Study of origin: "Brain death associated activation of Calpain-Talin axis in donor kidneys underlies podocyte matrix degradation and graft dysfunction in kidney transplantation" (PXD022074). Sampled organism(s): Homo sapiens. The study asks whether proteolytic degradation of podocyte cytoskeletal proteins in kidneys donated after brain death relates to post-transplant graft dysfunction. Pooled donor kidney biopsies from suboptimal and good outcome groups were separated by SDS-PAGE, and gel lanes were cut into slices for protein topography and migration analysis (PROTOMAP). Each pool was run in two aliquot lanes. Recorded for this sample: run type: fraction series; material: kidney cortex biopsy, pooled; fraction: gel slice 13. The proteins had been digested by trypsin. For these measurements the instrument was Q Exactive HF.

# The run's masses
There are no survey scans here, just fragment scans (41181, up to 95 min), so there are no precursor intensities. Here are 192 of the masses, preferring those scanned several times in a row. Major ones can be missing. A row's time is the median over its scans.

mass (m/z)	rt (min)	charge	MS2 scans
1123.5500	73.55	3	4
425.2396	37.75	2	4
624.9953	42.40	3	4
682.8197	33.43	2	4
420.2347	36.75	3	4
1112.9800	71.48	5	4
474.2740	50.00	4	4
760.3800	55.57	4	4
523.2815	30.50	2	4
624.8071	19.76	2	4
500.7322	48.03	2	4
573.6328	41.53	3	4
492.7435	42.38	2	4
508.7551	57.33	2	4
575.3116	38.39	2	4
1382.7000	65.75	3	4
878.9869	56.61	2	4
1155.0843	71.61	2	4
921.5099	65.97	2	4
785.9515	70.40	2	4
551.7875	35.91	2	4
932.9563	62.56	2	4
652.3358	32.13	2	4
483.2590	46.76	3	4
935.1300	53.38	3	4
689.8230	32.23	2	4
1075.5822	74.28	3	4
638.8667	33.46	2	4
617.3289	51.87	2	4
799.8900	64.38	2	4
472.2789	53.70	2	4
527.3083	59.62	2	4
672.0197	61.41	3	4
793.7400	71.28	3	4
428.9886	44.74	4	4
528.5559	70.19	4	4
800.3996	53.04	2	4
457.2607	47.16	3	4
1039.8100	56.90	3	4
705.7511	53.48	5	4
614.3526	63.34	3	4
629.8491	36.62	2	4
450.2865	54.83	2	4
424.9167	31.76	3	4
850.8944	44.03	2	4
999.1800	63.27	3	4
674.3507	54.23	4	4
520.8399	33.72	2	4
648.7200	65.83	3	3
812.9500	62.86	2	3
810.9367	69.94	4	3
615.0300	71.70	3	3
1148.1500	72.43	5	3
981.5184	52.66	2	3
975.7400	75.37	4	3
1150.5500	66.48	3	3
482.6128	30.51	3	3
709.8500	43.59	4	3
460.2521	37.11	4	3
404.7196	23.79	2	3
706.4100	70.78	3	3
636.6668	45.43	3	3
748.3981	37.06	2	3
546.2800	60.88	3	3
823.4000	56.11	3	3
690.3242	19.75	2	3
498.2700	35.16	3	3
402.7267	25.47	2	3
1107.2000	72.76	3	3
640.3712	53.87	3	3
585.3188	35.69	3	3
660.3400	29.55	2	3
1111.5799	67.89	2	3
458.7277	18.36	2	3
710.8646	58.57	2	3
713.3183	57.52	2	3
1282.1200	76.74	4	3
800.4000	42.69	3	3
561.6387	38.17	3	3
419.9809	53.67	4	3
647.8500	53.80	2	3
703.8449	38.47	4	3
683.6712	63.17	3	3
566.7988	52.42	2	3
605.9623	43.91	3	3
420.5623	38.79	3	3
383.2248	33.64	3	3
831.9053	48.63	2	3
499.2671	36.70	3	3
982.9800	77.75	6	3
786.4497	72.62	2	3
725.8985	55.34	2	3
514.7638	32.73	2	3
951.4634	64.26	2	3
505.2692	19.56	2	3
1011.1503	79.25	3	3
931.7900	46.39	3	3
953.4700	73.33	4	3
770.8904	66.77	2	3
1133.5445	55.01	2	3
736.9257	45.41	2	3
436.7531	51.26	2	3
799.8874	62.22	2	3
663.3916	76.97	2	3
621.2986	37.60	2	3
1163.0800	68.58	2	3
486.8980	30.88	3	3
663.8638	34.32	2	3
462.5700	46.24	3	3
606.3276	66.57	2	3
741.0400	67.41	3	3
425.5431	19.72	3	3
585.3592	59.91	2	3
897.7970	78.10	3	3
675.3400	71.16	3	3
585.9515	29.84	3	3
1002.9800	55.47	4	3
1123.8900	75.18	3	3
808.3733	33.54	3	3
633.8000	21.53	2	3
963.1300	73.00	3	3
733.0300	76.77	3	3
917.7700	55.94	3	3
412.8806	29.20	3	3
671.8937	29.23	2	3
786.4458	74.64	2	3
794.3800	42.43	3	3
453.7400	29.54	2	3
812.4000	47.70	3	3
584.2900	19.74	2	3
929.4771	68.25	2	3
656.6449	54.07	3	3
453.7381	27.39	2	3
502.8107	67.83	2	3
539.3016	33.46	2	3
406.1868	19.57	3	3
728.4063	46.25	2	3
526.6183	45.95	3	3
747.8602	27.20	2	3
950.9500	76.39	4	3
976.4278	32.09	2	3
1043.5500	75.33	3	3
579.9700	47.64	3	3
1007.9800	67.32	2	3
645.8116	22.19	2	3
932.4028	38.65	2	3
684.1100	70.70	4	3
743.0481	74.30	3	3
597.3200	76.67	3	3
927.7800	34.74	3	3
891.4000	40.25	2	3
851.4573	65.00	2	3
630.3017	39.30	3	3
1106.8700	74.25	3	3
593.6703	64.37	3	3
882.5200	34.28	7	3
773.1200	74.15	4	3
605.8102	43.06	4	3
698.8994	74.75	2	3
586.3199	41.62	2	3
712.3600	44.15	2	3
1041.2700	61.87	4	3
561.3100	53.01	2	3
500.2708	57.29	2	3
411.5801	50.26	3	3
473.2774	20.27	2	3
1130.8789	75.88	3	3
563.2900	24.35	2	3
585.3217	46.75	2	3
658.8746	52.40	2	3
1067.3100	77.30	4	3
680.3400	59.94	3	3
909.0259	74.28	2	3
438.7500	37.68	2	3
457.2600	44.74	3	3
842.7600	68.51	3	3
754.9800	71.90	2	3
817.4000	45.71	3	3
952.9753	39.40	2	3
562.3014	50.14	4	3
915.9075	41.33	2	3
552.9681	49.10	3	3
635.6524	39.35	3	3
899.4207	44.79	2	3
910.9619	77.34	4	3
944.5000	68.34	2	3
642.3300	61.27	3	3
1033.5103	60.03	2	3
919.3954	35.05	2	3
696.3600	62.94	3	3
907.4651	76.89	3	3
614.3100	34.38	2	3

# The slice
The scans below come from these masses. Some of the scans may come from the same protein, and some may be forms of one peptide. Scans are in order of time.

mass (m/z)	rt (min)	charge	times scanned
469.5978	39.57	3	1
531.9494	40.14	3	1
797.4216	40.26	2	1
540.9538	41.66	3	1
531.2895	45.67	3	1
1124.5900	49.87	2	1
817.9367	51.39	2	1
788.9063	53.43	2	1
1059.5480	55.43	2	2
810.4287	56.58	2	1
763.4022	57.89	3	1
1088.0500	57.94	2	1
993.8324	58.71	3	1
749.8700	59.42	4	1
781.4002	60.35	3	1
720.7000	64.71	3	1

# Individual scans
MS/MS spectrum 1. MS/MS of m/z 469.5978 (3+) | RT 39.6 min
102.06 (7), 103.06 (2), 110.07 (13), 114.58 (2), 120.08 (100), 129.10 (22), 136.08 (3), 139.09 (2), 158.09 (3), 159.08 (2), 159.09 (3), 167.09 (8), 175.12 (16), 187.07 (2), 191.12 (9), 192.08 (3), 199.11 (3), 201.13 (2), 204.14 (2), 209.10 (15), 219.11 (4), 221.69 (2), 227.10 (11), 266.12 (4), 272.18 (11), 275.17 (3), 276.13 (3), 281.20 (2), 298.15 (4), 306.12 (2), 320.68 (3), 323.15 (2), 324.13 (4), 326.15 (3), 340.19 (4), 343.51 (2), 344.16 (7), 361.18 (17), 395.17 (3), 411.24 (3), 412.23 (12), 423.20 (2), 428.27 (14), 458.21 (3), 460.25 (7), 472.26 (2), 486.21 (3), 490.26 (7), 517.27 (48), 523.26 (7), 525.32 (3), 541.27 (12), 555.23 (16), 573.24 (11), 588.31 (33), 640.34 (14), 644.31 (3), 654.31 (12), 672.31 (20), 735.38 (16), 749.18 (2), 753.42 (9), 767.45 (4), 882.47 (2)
Peptide matches: not identified

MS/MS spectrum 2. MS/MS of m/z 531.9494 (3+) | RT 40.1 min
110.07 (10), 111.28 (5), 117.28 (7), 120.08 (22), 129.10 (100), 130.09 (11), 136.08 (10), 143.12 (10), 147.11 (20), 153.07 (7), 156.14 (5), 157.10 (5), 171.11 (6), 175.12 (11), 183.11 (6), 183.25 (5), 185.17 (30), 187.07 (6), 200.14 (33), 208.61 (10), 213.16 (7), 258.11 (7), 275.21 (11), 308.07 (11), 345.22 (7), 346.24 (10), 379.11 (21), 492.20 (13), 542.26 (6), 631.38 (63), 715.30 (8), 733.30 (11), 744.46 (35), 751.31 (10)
Peptide matches:
- C[Carbamidomethyl]M[Oxidation]ALSTAVLVGEAKK, 0.99
Protein: Methylmalonate-semialdehyde/malonate-semialdehyde dehydrogenase [acylating], mitochondrial (ALDH6A1, Q02252)
Marked peaks: 129.10 [y1-H2O]; 130.09 [y1-NH3]; 147.11 [y1]; 258.11 [internal-GEA]; 275.21 [y2]; 308.07 [b2]; 346.24 [y3]; 379.11 [b3]; 492.20 [b4]; 631.38 [y6]; 733.30 [b7-H2O]; 744.46 [y7]; 751.31 [b7]

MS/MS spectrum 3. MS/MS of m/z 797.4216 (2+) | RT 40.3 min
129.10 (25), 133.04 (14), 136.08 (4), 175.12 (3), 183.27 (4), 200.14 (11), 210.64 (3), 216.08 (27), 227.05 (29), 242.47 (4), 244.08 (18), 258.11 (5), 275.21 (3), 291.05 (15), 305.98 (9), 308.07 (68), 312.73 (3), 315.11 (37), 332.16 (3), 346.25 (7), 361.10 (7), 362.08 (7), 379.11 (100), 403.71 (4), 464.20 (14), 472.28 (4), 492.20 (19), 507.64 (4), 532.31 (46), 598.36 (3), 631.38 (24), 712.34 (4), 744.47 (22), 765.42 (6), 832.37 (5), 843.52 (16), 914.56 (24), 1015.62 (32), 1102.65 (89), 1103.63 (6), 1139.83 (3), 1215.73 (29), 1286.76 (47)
Same neutral mass as scan 2, in a different charge state and at about the same time. Recurring here: that scan's b2, b3, b4, y2, y3, y6 and y7.
Peptide matches:
- C[Carbamidomethyl]M[Oxidation]ALSTAVLVGEAKK, 0.99
Protein: Methylmalonate-semialdehyde/malonate-semialdehyde dehydrogenase [acylating], mitochondrial (ALDH6A1, Q02252)
Marked peaks: 129.10 [y1-H2O]; 133.04 [a1]; 200.14 [internal-AK]; 244.08 [b2-CH4SO]; 258.11 [internal-GEA]; 275.21 [y2]; 308.07 [b2]; 315.11 [b3-CH4SO]; 332.16 [internal-M[Oxidation]AL]; 346.25 [y3]; 361.10 [b3-H2O]; 379.11 [b3]; 464.20 [a4]; 492.20 [b4]; 532.31 [y5]; 631.38 [y6]; 744.47 [y7]; 765.42 [precursor-CH4SO^2]; 832.37 [b8-H2O]; 843.52 [y8]; 914.56 [y9]; 1015.62 [y10]; 1102.65 [y11]; 1215.73 [y12]; 1286.76 [y13]

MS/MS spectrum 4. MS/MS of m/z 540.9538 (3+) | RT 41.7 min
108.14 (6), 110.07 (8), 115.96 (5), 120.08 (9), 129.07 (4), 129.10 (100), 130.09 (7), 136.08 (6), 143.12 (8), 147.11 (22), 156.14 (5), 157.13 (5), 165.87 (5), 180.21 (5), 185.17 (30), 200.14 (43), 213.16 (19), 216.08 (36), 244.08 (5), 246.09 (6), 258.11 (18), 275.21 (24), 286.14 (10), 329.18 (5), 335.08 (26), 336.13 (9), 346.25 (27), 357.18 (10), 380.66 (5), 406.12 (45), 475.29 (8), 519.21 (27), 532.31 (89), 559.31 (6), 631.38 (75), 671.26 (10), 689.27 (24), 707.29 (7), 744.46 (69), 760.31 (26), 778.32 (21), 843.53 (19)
Compared with scan 3, the neutral mass is about 27.01 Da heavier. Shared peaks include scan 3's y2, y3, y5, y6, y7 and y8. Moved by the same mass: scan 3's b2 to 335.08, b3 to 406.12, b4 to 519.21.
Peptide matches:
- [Carbamyl]-C[Carbamidomethyl]MALSTAVLVGEAKK, 0.90
Protein: Methylmalonate-semialdehyde/malonate-semialdehyde dehydrogenase [acylating], mitochondrial (ALDH6A1, Q02252)
Marked peaks: 129.10 [y1-H2O]; 130.09 [y1-NH3]; 147.11 [y1]; 185.17 [internal-VL-CO]; 200.14 [internal-AK]; 213.16 [internal-VL]; 258.11 [internal-GEA]; 275.21 [y2]; 286.14 [internal-VGE]; 329.18 [internal-EAK]; 335.08 [b2]; 346.25 [y3]; 357.18 [internal-VGEA]; 406.12 [b3]; 475.29 [y4]; 519.21 [b4]; 532.31 [y5]; 631.38 [y6]; 689.27 [b6-H2O]; 707.29 [b6]; 744.46 [y7]; 760.31 [b7-H2O]; 778.32 [b7]; 843.53 [y8]

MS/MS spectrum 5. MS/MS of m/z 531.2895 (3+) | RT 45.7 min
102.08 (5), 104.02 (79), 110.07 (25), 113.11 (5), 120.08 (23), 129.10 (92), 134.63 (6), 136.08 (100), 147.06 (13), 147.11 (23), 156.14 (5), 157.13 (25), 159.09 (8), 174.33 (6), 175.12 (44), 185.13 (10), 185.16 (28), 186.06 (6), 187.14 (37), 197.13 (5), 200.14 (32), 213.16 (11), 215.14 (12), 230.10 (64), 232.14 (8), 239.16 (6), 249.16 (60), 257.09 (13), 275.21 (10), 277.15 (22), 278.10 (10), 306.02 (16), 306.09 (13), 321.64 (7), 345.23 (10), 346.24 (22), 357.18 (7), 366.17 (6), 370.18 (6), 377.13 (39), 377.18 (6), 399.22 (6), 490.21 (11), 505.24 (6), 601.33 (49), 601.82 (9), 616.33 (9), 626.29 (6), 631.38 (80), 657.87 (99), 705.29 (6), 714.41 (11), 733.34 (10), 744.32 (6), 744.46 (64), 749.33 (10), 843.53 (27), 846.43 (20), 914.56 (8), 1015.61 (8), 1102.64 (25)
Against scan 2, the neutral mass is about 1.98 Da lighter. The peaks in common include that scan's y1, y2, y3, y6 and y7. Moved by the same mass: scan 2's b2 to 306.09, b3 to 377.13, b4 to 490.21, b7 to 749.33.
Peptide matches:
- C[Propionamide]MALSTAVLVGEAKK, 0.75
- something else, 0.25
Protein: Methylmalonate-semialdehyde/malonate-semialdehyde dehydrogenase [acylating], mitochondrial (ALDH6A1, Q02252), if the peptide is right
Marked peaks: 129.10 [y1-H2O]; 147.06 [a1]; 147.11 [y1]; 275.21 [y2]; 278.10 [a2]; 306.09 [b2]; 346.24 [y3]; 357.18 [internal-VGEA]; 377.13 [b3]; 399.22 [internal-LVGE]; 490.21 [b4]; 631.38 [y6]; 744.46 [y7]; 749.33 [b7]; 843.53 [y8]; 914.56 [y9]; 1015.61 [y10]; 1102.64 [y11]

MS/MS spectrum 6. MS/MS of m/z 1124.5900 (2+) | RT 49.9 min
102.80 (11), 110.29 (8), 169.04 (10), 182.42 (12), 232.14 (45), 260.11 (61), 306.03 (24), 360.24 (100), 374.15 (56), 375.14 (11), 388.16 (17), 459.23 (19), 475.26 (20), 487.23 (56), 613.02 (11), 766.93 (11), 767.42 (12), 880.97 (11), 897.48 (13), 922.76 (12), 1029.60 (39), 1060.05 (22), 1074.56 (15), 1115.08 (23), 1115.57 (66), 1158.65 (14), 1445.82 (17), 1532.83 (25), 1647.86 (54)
Peptide matches:
- VC[Carbamidomethyl]NLIDSGTKEGASILLDGRK selected as M+2, 0.90
Protein: Methylmalonate-semialdehyde/malonate-semialdehyde dehydrogenase [acylating], mitochondrial (ALDH6A1, Q02252)
Marked peaks: 260.11 [b2]; 360.24 [y3]; 374.15 [b3]; 388.16 [internal-C[Carbamidomethyl]NL]; 475.26 [y4]; 487.23 [b4]; 1029.60 [y10]; 1115.08 [precursor-NH3^2]; 1115.57 [precursor-NH3^2 iso1]; 1158.65 [y11]

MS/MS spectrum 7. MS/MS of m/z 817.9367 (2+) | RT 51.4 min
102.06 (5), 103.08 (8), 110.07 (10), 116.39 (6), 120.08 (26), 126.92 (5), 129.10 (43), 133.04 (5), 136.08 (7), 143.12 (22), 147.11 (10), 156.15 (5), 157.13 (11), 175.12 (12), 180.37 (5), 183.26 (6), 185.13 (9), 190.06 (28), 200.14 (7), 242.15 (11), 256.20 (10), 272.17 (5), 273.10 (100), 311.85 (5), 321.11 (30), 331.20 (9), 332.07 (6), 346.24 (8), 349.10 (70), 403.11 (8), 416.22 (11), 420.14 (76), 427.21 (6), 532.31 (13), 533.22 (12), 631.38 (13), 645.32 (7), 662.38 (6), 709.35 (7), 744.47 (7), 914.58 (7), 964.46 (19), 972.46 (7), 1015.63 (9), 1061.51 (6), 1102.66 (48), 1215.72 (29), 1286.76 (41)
Against scan 4, this peptide measures about 14.02 Da heavier. Recurring here: scan 4's y1, y3, y5, y6 and y7. Moved by the same mass: scan 4's b2 to 349.10, b3 to 420.14, b4 to 533.22.
Peptide matches:
- C[Carbamidomethyl]M[Carbamidomethyl]ALSTAVLVGEAKK, 0.60
- [Carbamidomethyl]-C[Carbamidomethyl]MALSTAVLVGEAKK, 0.10
- something else, 0.30
Protein: Methylmalonate-semialdehyde/malonate-semialdehyde dehydrogenase [acylating], mitochondrial (ALDH6A1, Q02252), if the peptide is right
Marked peaks, assuming the first: 102.06 [immonium E]; 129.10 [y1-H2O]; 133.04 [a1]; 147.11 [y1]; 157.13 [internal-AL-CO]; 185.13 [internal-AL]; 200.14 [internal-AK]; 321.11 [a2]; 346.24 [y3]; 349.10 [b2]; 420.14 [b3]; 532.31 [y5]; 533.22 [b4]; 631.38 [y6]; 744.47 [y7]; 914.58 [y9]; 1015.63 [y10]; 1102.66 [y11]; 1215.72 [y12]; 1286.76 [y13]

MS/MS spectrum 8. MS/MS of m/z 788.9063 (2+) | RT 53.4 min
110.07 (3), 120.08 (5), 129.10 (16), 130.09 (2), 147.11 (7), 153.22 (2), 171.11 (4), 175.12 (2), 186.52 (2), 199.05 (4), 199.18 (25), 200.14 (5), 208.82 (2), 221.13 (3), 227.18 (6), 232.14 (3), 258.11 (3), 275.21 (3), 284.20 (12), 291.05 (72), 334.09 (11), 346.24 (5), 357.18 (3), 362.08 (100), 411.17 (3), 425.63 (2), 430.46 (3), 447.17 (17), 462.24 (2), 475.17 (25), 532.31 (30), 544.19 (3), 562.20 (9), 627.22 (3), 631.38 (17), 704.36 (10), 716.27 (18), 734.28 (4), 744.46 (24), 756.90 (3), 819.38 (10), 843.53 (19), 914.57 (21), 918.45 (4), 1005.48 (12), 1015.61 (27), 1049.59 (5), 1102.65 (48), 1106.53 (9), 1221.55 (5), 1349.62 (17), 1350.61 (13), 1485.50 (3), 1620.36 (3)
Against scan 2, the neutral mass is about 17.03 Da lighter. Recurring here: scan 2's y1, y2, y3, y6 and y7. Moved by the same mass: that scan's b2 to 291.05, b3 to 362.08, b4 to 475.17, b7 to 734.28.
Peptide matches:
- C[Pyro-carbamidomethyl]M[Oxidation]ALSTAVLVGEAKK, 0.90
Protein: Methylmalonate-semialdehyde/malonate-semialdehyde dehydrogenase [acylating], mitochondrial (ALDH6A1, Q02252)
Marked peaks: 129.10 [y1-H2O]; 130.09 [y1-NH3]; 147.11 [y1]; 171.11 [internal-AV]; 200.14 [internal-AK]; 258.11 [internal-GEA]; 275.21 [y2]; 284.20 [internal-AVL]; 291.05 [b2]; 334.09 [a3]; 346.24 [y3]; 357.18 [internal-VGEA]; 362.08 [b3]; 411.17 [b4-CH4SO]; 447.17 [a4]; 475.17 [b4]; 532.31 [y5]; 544.19 [b5-H2O]; 562.20 [b5]; 631.38 [y6]; 716.27 [b7-H2O]; 734.28 [b7]; 744.46 [y7]; 843.53 [y8]; 914.57 [y9]; 1015.61 [y10]; 1102.65 [y11]

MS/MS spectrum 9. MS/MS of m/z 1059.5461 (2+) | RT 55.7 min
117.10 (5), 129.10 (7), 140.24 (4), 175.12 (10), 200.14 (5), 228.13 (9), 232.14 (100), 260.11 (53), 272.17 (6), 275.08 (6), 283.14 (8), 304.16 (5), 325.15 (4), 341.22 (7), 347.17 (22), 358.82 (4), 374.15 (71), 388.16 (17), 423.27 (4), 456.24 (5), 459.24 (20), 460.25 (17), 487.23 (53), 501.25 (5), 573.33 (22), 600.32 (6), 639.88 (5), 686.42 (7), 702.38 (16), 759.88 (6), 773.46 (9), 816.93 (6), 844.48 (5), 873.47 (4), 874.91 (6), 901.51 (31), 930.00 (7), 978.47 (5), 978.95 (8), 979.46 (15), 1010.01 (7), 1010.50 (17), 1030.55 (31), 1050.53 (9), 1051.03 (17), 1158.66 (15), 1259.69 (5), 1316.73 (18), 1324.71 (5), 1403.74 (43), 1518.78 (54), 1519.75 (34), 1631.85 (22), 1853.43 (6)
Peptide matches:
- VC[Carbamidomethyl]NLIDSGTKEGASILLDGR, 0.99
Protein: Methylmalonate-semialdehyde/malonate-semialdehyde dehydrogenase [acylating], mitochondrial (ALDH6A1, Q02252)
Marked peaks: 175.12 [y1]; 200.14 [internal-NL-CO]; 228.13 [internal-NL]; 232.14 [y2]; 260.11 [b2]; 275.08 [internal-C[Carbamidomethyl]N]; 341.22 [internal-NLI]; 347.17 [y3]; 374.15 [b3]; 388.16 [internal-C[Carbamidomethyl]NL]; 456.24 [internal-NLID]; 459.24 [a4]; 460.25 [y4]; 487.23 [b4]; 501.25 [internal-C[Carbamidomethyl]NLI]; 573.33 [y5]; 600.32 [b5]; 686.42 [y6]; 702.38 [y14^2]; 759.88 [y15^2]; 773.46 [y7]; 844.48 [y8]; 901.51 [y9]; 930.00 [y18^2]; 1010.01 [y19^2]; 1030.55 [y10]; 1050.53 [precursor-H2O^2]; 1051.03 [precursor-NH3^2]; 1158.66 [y11]; 1259.69 [y12]; 1316.73 [y13]; 1403.74 [y14]; 1518.78 [y15]; 1631.85 [y16]

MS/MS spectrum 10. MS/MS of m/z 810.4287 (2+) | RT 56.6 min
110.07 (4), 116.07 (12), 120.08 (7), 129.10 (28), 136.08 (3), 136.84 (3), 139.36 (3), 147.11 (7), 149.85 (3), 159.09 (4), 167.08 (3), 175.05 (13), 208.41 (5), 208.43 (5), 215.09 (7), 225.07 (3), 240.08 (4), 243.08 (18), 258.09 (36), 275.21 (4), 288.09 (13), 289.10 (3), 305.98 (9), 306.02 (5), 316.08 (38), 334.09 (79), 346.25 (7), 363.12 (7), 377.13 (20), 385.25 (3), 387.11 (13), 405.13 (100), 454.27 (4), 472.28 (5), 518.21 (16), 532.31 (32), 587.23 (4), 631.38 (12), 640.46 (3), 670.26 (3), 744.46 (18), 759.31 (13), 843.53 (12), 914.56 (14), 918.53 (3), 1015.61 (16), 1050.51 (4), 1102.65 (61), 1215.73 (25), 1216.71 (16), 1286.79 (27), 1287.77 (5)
Against scan 3, this peptide measures about 26.01 Da heavier. The peaks in common include that scan's y5, y6, y7, y8, y9, y10, y11 and y12. Shifted by that mass: scan 3's b2 to 334.09, b3 to 405.13, b4 to 518.21.
Peptide matches:
- [Delta:H(2)C(2)]-C[Carbamidomethyl]M[Oxidation]ALSTAVLVGEAKK, 0.90
Protein: Methylmalonate-semialdehyde/malonate-semialdehyde dehydrogenase [acylating], mitochondrial (ALDH6A1, Q02252)
Marked peaks: 129.10 [y1-H2O]; 147.11 [y1]; 275.21 [y2]; 316.08 [b2-H2O]; 334.09 [b2]; 346.25 [y3]; 377.13 [a3]; 385.25 [internal-TAVL]; 387.11 [b3-H2O]; 405.13 [b3]; 518.21 [b4]; 532.31 [y5]; 587.23 [b5-H2O]; 631.38 [y6]; 744.46 [y7]; 759.31 [b7-H2O]; 843.53 [y8]; 914.56 [y9]; 1015.61 [y10]; 1102.65 [y11]; 1215.73 [y12]

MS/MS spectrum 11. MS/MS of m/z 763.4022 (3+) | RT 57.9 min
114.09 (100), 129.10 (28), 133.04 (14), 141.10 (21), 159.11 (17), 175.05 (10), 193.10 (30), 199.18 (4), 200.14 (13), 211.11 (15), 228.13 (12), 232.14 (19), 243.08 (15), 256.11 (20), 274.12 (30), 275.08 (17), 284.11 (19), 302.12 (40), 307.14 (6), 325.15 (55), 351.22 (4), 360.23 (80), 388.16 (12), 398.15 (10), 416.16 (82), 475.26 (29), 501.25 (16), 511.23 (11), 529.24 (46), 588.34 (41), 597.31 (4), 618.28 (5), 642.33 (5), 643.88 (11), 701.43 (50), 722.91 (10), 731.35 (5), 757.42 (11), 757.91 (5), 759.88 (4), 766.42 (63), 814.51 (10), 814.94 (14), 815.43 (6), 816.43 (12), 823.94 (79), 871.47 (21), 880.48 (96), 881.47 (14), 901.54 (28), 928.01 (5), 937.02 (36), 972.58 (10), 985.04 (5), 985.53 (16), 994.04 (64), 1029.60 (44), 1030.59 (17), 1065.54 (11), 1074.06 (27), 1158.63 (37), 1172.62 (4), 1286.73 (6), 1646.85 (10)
Peptide matches:
- [Acetyl]-VC[Carbamidomethyl]NLIDSGTKEGASILLDGRK, 0.85
- something else, 0.15
Protein: Methylmalonate-semialdehyde/malonate-semialdehyde dehydrogenase [acylating], mitochondrial (ALDH6A1, Q02252)
Marked peaks: 114.09 [a1]; 129.10 [y1-H2O]; 133.04 [immonium C(cam)]; 200.14 [internal-NL-CO]; 228.13 [internal-NL]; 274.12 [a2]; 275.08 [internal-C[Carbamidomethyl]N]; 284.11 [b2-H2O]; 302.12 [b2]; 351.22 [y6^2]; 360.23 [y3]; 388.16 [a3]; 398.15 [b3-H2O]; 416.16 [b3]; 475.26 [y4]; 501.25 [a4]; 511.23 [b4-H2O]; 529.24 [b4]; 588.34 [y5]; 642.33 [b5]; 643.88 [y12^2]; 701.43 [y6]; 722.91 [y14^2]; 757.42 [y15-H2O^2]; 757.91 [y15-NH3^2]; 766.42 [y15^2]; 814.51 [y7]; 814.94 [y16-H2O^2]; 815.43 [y16-NH3^2]; 823.94 [y16^2]; 871.47 [y17-H2O^2]; 880.48 [y17^2]; 901.54 [y8]; 928.01 [y18-H2O^2]; 937.02 [y18^2]; 972.58 [y9]; 985.04 [y19-H2O^2]; 985.53 [y19-NH3^2]; 994.04 [y19^2]; 1029.60 [y10]; 1065.54 [y20-NH3^2]; 1074.06 [y20^2]; 1158.63 [y11]; 1286.73 [y12]

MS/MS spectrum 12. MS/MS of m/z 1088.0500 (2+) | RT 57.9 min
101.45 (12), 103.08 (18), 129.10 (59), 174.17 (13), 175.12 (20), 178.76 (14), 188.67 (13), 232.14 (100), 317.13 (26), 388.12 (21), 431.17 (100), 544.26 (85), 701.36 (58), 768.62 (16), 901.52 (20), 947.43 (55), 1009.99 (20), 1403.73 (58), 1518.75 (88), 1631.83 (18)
Peptide matches:
- [Carbamidomethyl]-VC[Carbamidomethyl]NLIDSGTKEGASILLDGR, 0.40
- something else, 0.60
Protein: Methylmalonate-semialdehyde/malonate-semialdehyde dehydrogenase [acylating], mitochondrial (ALDH6A1, Q02252), if the peptide is right
Marked peaks: 129.10 [a1]; 175.12 [y1]; 232.14 [y2]; 317.13 [b2]; 431.17 [b3]; 544.26 [b4]; 901.52 [y9]; 1009.99 [y19^2]; 1403.73 [y14]; 1518.75 [y15]; 1631.83 [y16]

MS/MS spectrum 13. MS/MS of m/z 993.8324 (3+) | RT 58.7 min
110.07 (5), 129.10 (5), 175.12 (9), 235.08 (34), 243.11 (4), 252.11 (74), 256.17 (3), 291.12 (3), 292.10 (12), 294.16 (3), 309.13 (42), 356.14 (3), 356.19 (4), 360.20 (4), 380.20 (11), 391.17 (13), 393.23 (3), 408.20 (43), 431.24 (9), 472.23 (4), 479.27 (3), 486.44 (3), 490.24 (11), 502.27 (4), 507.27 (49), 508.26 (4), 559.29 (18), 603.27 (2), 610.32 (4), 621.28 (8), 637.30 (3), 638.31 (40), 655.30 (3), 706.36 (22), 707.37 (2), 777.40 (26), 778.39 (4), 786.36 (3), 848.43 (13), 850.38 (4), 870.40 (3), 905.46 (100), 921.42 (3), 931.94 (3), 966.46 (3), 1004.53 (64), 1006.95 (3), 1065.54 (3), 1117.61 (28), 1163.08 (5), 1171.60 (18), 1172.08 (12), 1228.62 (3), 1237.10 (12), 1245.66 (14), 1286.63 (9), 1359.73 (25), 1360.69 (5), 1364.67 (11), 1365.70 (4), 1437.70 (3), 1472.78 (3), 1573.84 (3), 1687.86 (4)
Peptide matches:
- NHGVVMPDANKENTLNQLVGAAFGAAGQR, 0.99
Protein: Methylmalonate-semialdehyde/malonate-semialdehyde dehydrogenase [acylating], mitochondrial (ALDH6A1, Q02252)
Marked peaks: 110.07 [immonium H]; 175.12 [y1]; 235.08 [b2-NH3]; 243.11 [internal-NQ]; 252.11 [b2]; 256.17 [internal-GVV]; 291.12 [b3-H2O]; 292.10 [b3-NH3]; 294.16 [internal-HGV]; 309.13 [b3]; 356.19 [internal-LNQ]; 360.20 [y3]; 380.20 [a4]; 391.17 [b4-NH3]; 408.20 [b4]; 431.24 [y4]; 479.27 [a5]; 490.24 [b5-NH3]; 502.27 [y5]; 507.27 [b5]; 559.29 [y6]; 610.32 [a6]; 621.28 [b6-NH3]; 638.31 [b6]; 706.36 [y7]; 777.40 [y8]; 848.43 [y9]; 850.38 [b8]; 905.46 [y10]; 921.42 [b9]; 931.94 [b17^2]; 1004.53 [y11]; 1065.54 [y21^2]; 1117.61 [y12]; 1163.08 [y23-NH3^2]; 1171.60 [y23^2]; 1228.62 [y13-NH3]; 1237.10 [y24^2]; 1245.66 [y13]; 1286.63 [y25^2]; 1359.73 [y14]; 1364.67 [y27^2]; 1472.78 [y15]; 1573.84 [y16]; 1687.86 [y17]

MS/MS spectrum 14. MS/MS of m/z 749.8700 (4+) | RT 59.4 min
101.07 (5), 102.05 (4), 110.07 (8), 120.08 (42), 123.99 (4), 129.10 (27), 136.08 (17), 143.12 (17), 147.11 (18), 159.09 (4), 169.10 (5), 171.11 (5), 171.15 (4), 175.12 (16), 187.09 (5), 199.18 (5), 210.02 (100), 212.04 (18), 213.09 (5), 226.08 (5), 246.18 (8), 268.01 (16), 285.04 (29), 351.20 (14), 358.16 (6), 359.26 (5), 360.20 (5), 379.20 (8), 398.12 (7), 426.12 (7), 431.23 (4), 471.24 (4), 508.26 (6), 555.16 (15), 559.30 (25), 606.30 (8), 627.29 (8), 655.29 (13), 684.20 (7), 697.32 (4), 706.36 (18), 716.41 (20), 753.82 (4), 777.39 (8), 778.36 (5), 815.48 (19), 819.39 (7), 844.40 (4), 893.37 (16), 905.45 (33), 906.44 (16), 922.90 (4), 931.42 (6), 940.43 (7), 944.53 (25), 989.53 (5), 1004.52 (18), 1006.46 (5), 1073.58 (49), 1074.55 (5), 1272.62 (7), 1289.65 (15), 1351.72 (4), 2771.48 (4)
Compared with scan 13, the neutral mass is about 16.98 Da heavier. The peaks in common include scan 13's y1, y3, y4, y6, y7, y8, y10 and y11. Moved by the same mass, divided by the ion's charge: that scan's b6 to 655.29, b17^2 to 940.43.
Peptide matches:
- N[Deamidated]HGVVM[Oxidation]PDANKENTLNQLVGAAFGAAGQR, 0.85
- something else, 0.15
Protein: Methylmalonate-semialdehyde/malonate-semialdehyde dehydrogenase [acylating], mitochondrial (ALDH6A1, Q02252)
Marked peaks: 101.07 [immonium Q]; 102.05 [immonium E]; 110.07 [immonium H]; 120.08 [immonium F]; 175.12 [y1]; 360.20 [y3]; 431.23 [y4]; 508.26 [b5]; 559.30 [y6]; 627.29 [b17^3]; 655.29 [b6]; 706.36 [y7]; 753.82 [b14-H2O^2]; 777.39 [y8]; 819.39 [b15^2]; 905.45 [y10]; 931.42 [b17-H2O^2]; 940.43 [b17^2]; 1004.52 [y11]

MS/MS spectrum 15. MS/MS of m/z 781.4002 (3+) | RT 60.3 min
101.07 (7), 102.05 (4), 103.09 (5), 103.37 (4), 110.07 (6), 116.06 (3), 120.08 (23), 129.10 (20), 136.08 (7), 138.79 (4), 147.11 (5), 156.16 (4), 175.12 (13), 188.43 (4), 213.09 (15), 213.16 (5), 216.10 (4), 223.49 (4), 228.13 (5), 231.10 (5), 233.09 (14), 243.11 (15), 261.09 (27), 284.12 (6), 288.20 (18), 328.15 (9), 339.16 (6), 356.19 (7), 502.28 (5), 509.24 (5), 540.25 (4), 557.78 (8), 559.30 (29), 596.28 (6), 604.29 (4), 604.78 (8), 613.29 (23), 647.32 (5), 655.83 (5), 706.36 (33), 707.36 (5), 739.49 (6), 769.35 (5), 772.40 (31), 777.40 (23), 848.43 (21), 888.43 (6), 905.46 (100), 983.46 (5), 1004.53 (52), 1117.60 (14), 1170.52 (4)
Against scan 13, this peptide measures about 637.30 Da lighter. The peaks in common include that scan's y5, y6, y7, y8, y9, y10, y11 and y12. Shifted by that mass, divided by the ion's charge: scan 13's b8 to 213.09 (b2 here), b9 to 284.12 (b3 here), b17^2 to 613.29 (b11^2 here).
Peptide matches:
- PDANKENTLNQLVGAAFGAAGQR, 0.99
Protein: Methylmalonate-semialdehyde/malonate-semialdehyde dehydrogenase [acylating], mitochondrial (ALDH6A1, Q02252)
Marked peaks: 101.07 [immonium Q]; 102.05 [immonium E]; 120.08 [immonium F]; 175.12 [y1]; 213.09 [b2]; 213.16 [internal-LV]; 216.10 [internal-NT]; 228.13 [internal-LN]; 243.11 [internal-NQ]; 284.12 [b3]; 328.15 [b6^2]; 356.19 [internal-LNQ]; 502.28 [y5]; 509.24 [b5-NH3]; 559.30 [y6]; 604.29 [b11-H2O^2]; 604.78 [b11-NH3^2]; 613.29 [b11^2]; 706.36 [y7]; 769.35 [b7]; 777.40 [y8]; 848.43 [y9]; 888.43 [y10-NH3]; 905.46 [y10]; 1004.53 [y11]; 1117.60 [y12]

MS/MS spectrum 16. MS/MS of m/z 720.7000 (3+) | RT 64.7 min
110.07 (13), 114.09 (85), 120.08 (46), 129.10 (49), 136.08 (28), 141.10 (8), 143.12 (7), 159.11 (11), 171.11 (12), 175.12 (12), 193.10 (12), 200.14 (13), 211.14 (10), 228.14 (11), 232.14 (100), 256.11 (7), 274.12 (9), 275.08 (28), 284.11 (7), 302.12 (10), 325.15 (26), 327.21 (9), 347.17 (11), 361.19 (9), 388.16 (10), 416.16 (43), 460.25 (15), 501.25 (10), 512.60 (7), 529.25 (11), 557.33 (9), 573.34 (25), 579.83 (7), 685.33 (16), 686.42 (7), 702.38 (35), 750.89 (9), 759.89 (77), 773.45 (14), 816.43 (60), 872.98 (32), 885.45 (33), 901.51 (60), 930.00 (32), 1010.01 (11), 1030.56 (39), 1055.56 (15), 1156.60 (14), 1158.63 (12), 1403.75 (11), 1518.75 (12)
Compared with scan 9, the neutral mass is about 42.00 Da heavier. Recurring here: scan 9's y9, y10, y14, y14^2, y15, y15^2, y18^2 and y19^2. Shifted by that mass: scan 9's b3 to 416.16, b4 to 529.25.
Peptide matches:
- [Acetyl]-VC[Carbamidomethyl]NLIDSGTKEGASILLDGR, 0.85
- something else, 0.15
Protein: Methylmalonate-semialdehyde/malonate-semialdehyde dehydrogenase [acylating], mitochondrial (ALDH6A1, Q02252)
Marked peaks: 114.09 [a1]; 175.12 [y1]; 200.14 [internal-NL-CO]; 228.14 [internal-NL]; 232.14 [y2]; 274.12 [a2]; 275.08 [internal-C[Carbamidomethyl]N]; 284.11 [b2-H2O]; 302.12 [b2]; 347.17 [y3]; 388.16 [a3]; 416.16 [b3]; 460.25 [y4]; 501.25 [a4]; 529.25 [b4]; 573.34 [y5]; 579.83 [y11^2]; 685.33 [b13-H2O^2]; 686.42 [y6]; 702.38 [y14^2]; 750.89 [y15-H2O^2]; 759.89 [y15^2]; 773.45 [y7]; 816.43 [y16^2]; 872.98 [y17^2]; 901.51 [y9]; 930.00 [y18^2]; 1010.01 [y19^2]; 1030.56 [y10]; 1158.63 [y11]; 1403.75 [y14]; 1518.75 [y15]

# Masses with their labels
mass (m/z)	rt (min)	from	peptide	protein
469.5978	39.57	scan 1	unknown	-
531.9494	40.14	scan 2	C[Carbamidomethyl]M[Oxidation]ALSTAVLVGEAKK	ALDH6A1
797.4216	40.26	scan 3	C[Carbamidomethyl]M[Oxidation]ALSTAVLVGEAKK	ALDH6A1
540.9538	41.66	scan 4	[Carbamyl]-C[Carbamidomethyl]MALSTAVLVGEAKK	ALDH6A1
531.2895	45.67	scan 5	C[Propionamide]MALSTAVLVGEAKK (uncertain)	ALDH6A1, if the peptide is right
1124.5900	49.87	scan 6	VC[Carbamidomethyl]NLIDSGTKEGASILLDGRK selected as M+2	ALDH6A1
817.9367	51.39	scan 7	C[Carbamidomethyl]M[Carbamidomethyl]ALSTAVLVGEAKK (uncertain)	ALDH6A1, if the peptide is right
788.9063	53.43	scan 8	C[Pyro-carbamidomethyl]M[Oxidation]ALSTAVLVGEAKK	ALDH6A1
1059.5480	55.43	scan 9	VC[Carbamidomethyl]NLIDSGTKEGASILLDGR	ALDH6A1
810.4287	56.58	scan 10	[Delta:H(2)C(2)]-C[Carbamidomethyl]M[Oxidation]ALSTAVLVGEAKK	ALDH6A1
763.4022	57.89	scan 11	[Acetyl]-VC[Carbamidomethyl]NLIDSGTKEGASILLDGRK	ALDH6A1
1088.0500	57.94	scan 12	[Carbamidomethyl]-VC[Carbamidomethyl]NLIDSGTKEGASILLDGR (only a guess)	ALDH6A1, if the peptide is right
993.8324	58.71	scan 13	NHGVVMPDANKENTLNQLVGAAFGAAGQR	ALDH6A1
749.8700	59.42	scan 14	N[Deamidated]HGVVM[Oxidation]PDANKENTLNQLVGAAFGAAGQR	ALDH6A1
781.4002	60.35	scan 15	PDANKENTLNQLVGAAFGAAGQR	ALDH6A1
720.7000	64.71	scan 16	[Acetyl]-VC[Carbamidomethyl]NLIDSGTKEGASILLDGR	ALDH6A1

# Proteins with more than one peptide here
- Scans 2, 3, 4, 6, 8, 9, 10, 11, 13, 14, 15 and 16: 5 peptides of Methylmalonate-semialdehyde/malonate-semialdehyde dehydrogenase [acylating], mitochondrial (ALDH6A1, Q02252). These scans cover residues 288-331 and 367-387 of its 535 residues. Scans 5, 7 and 12 may belong here too.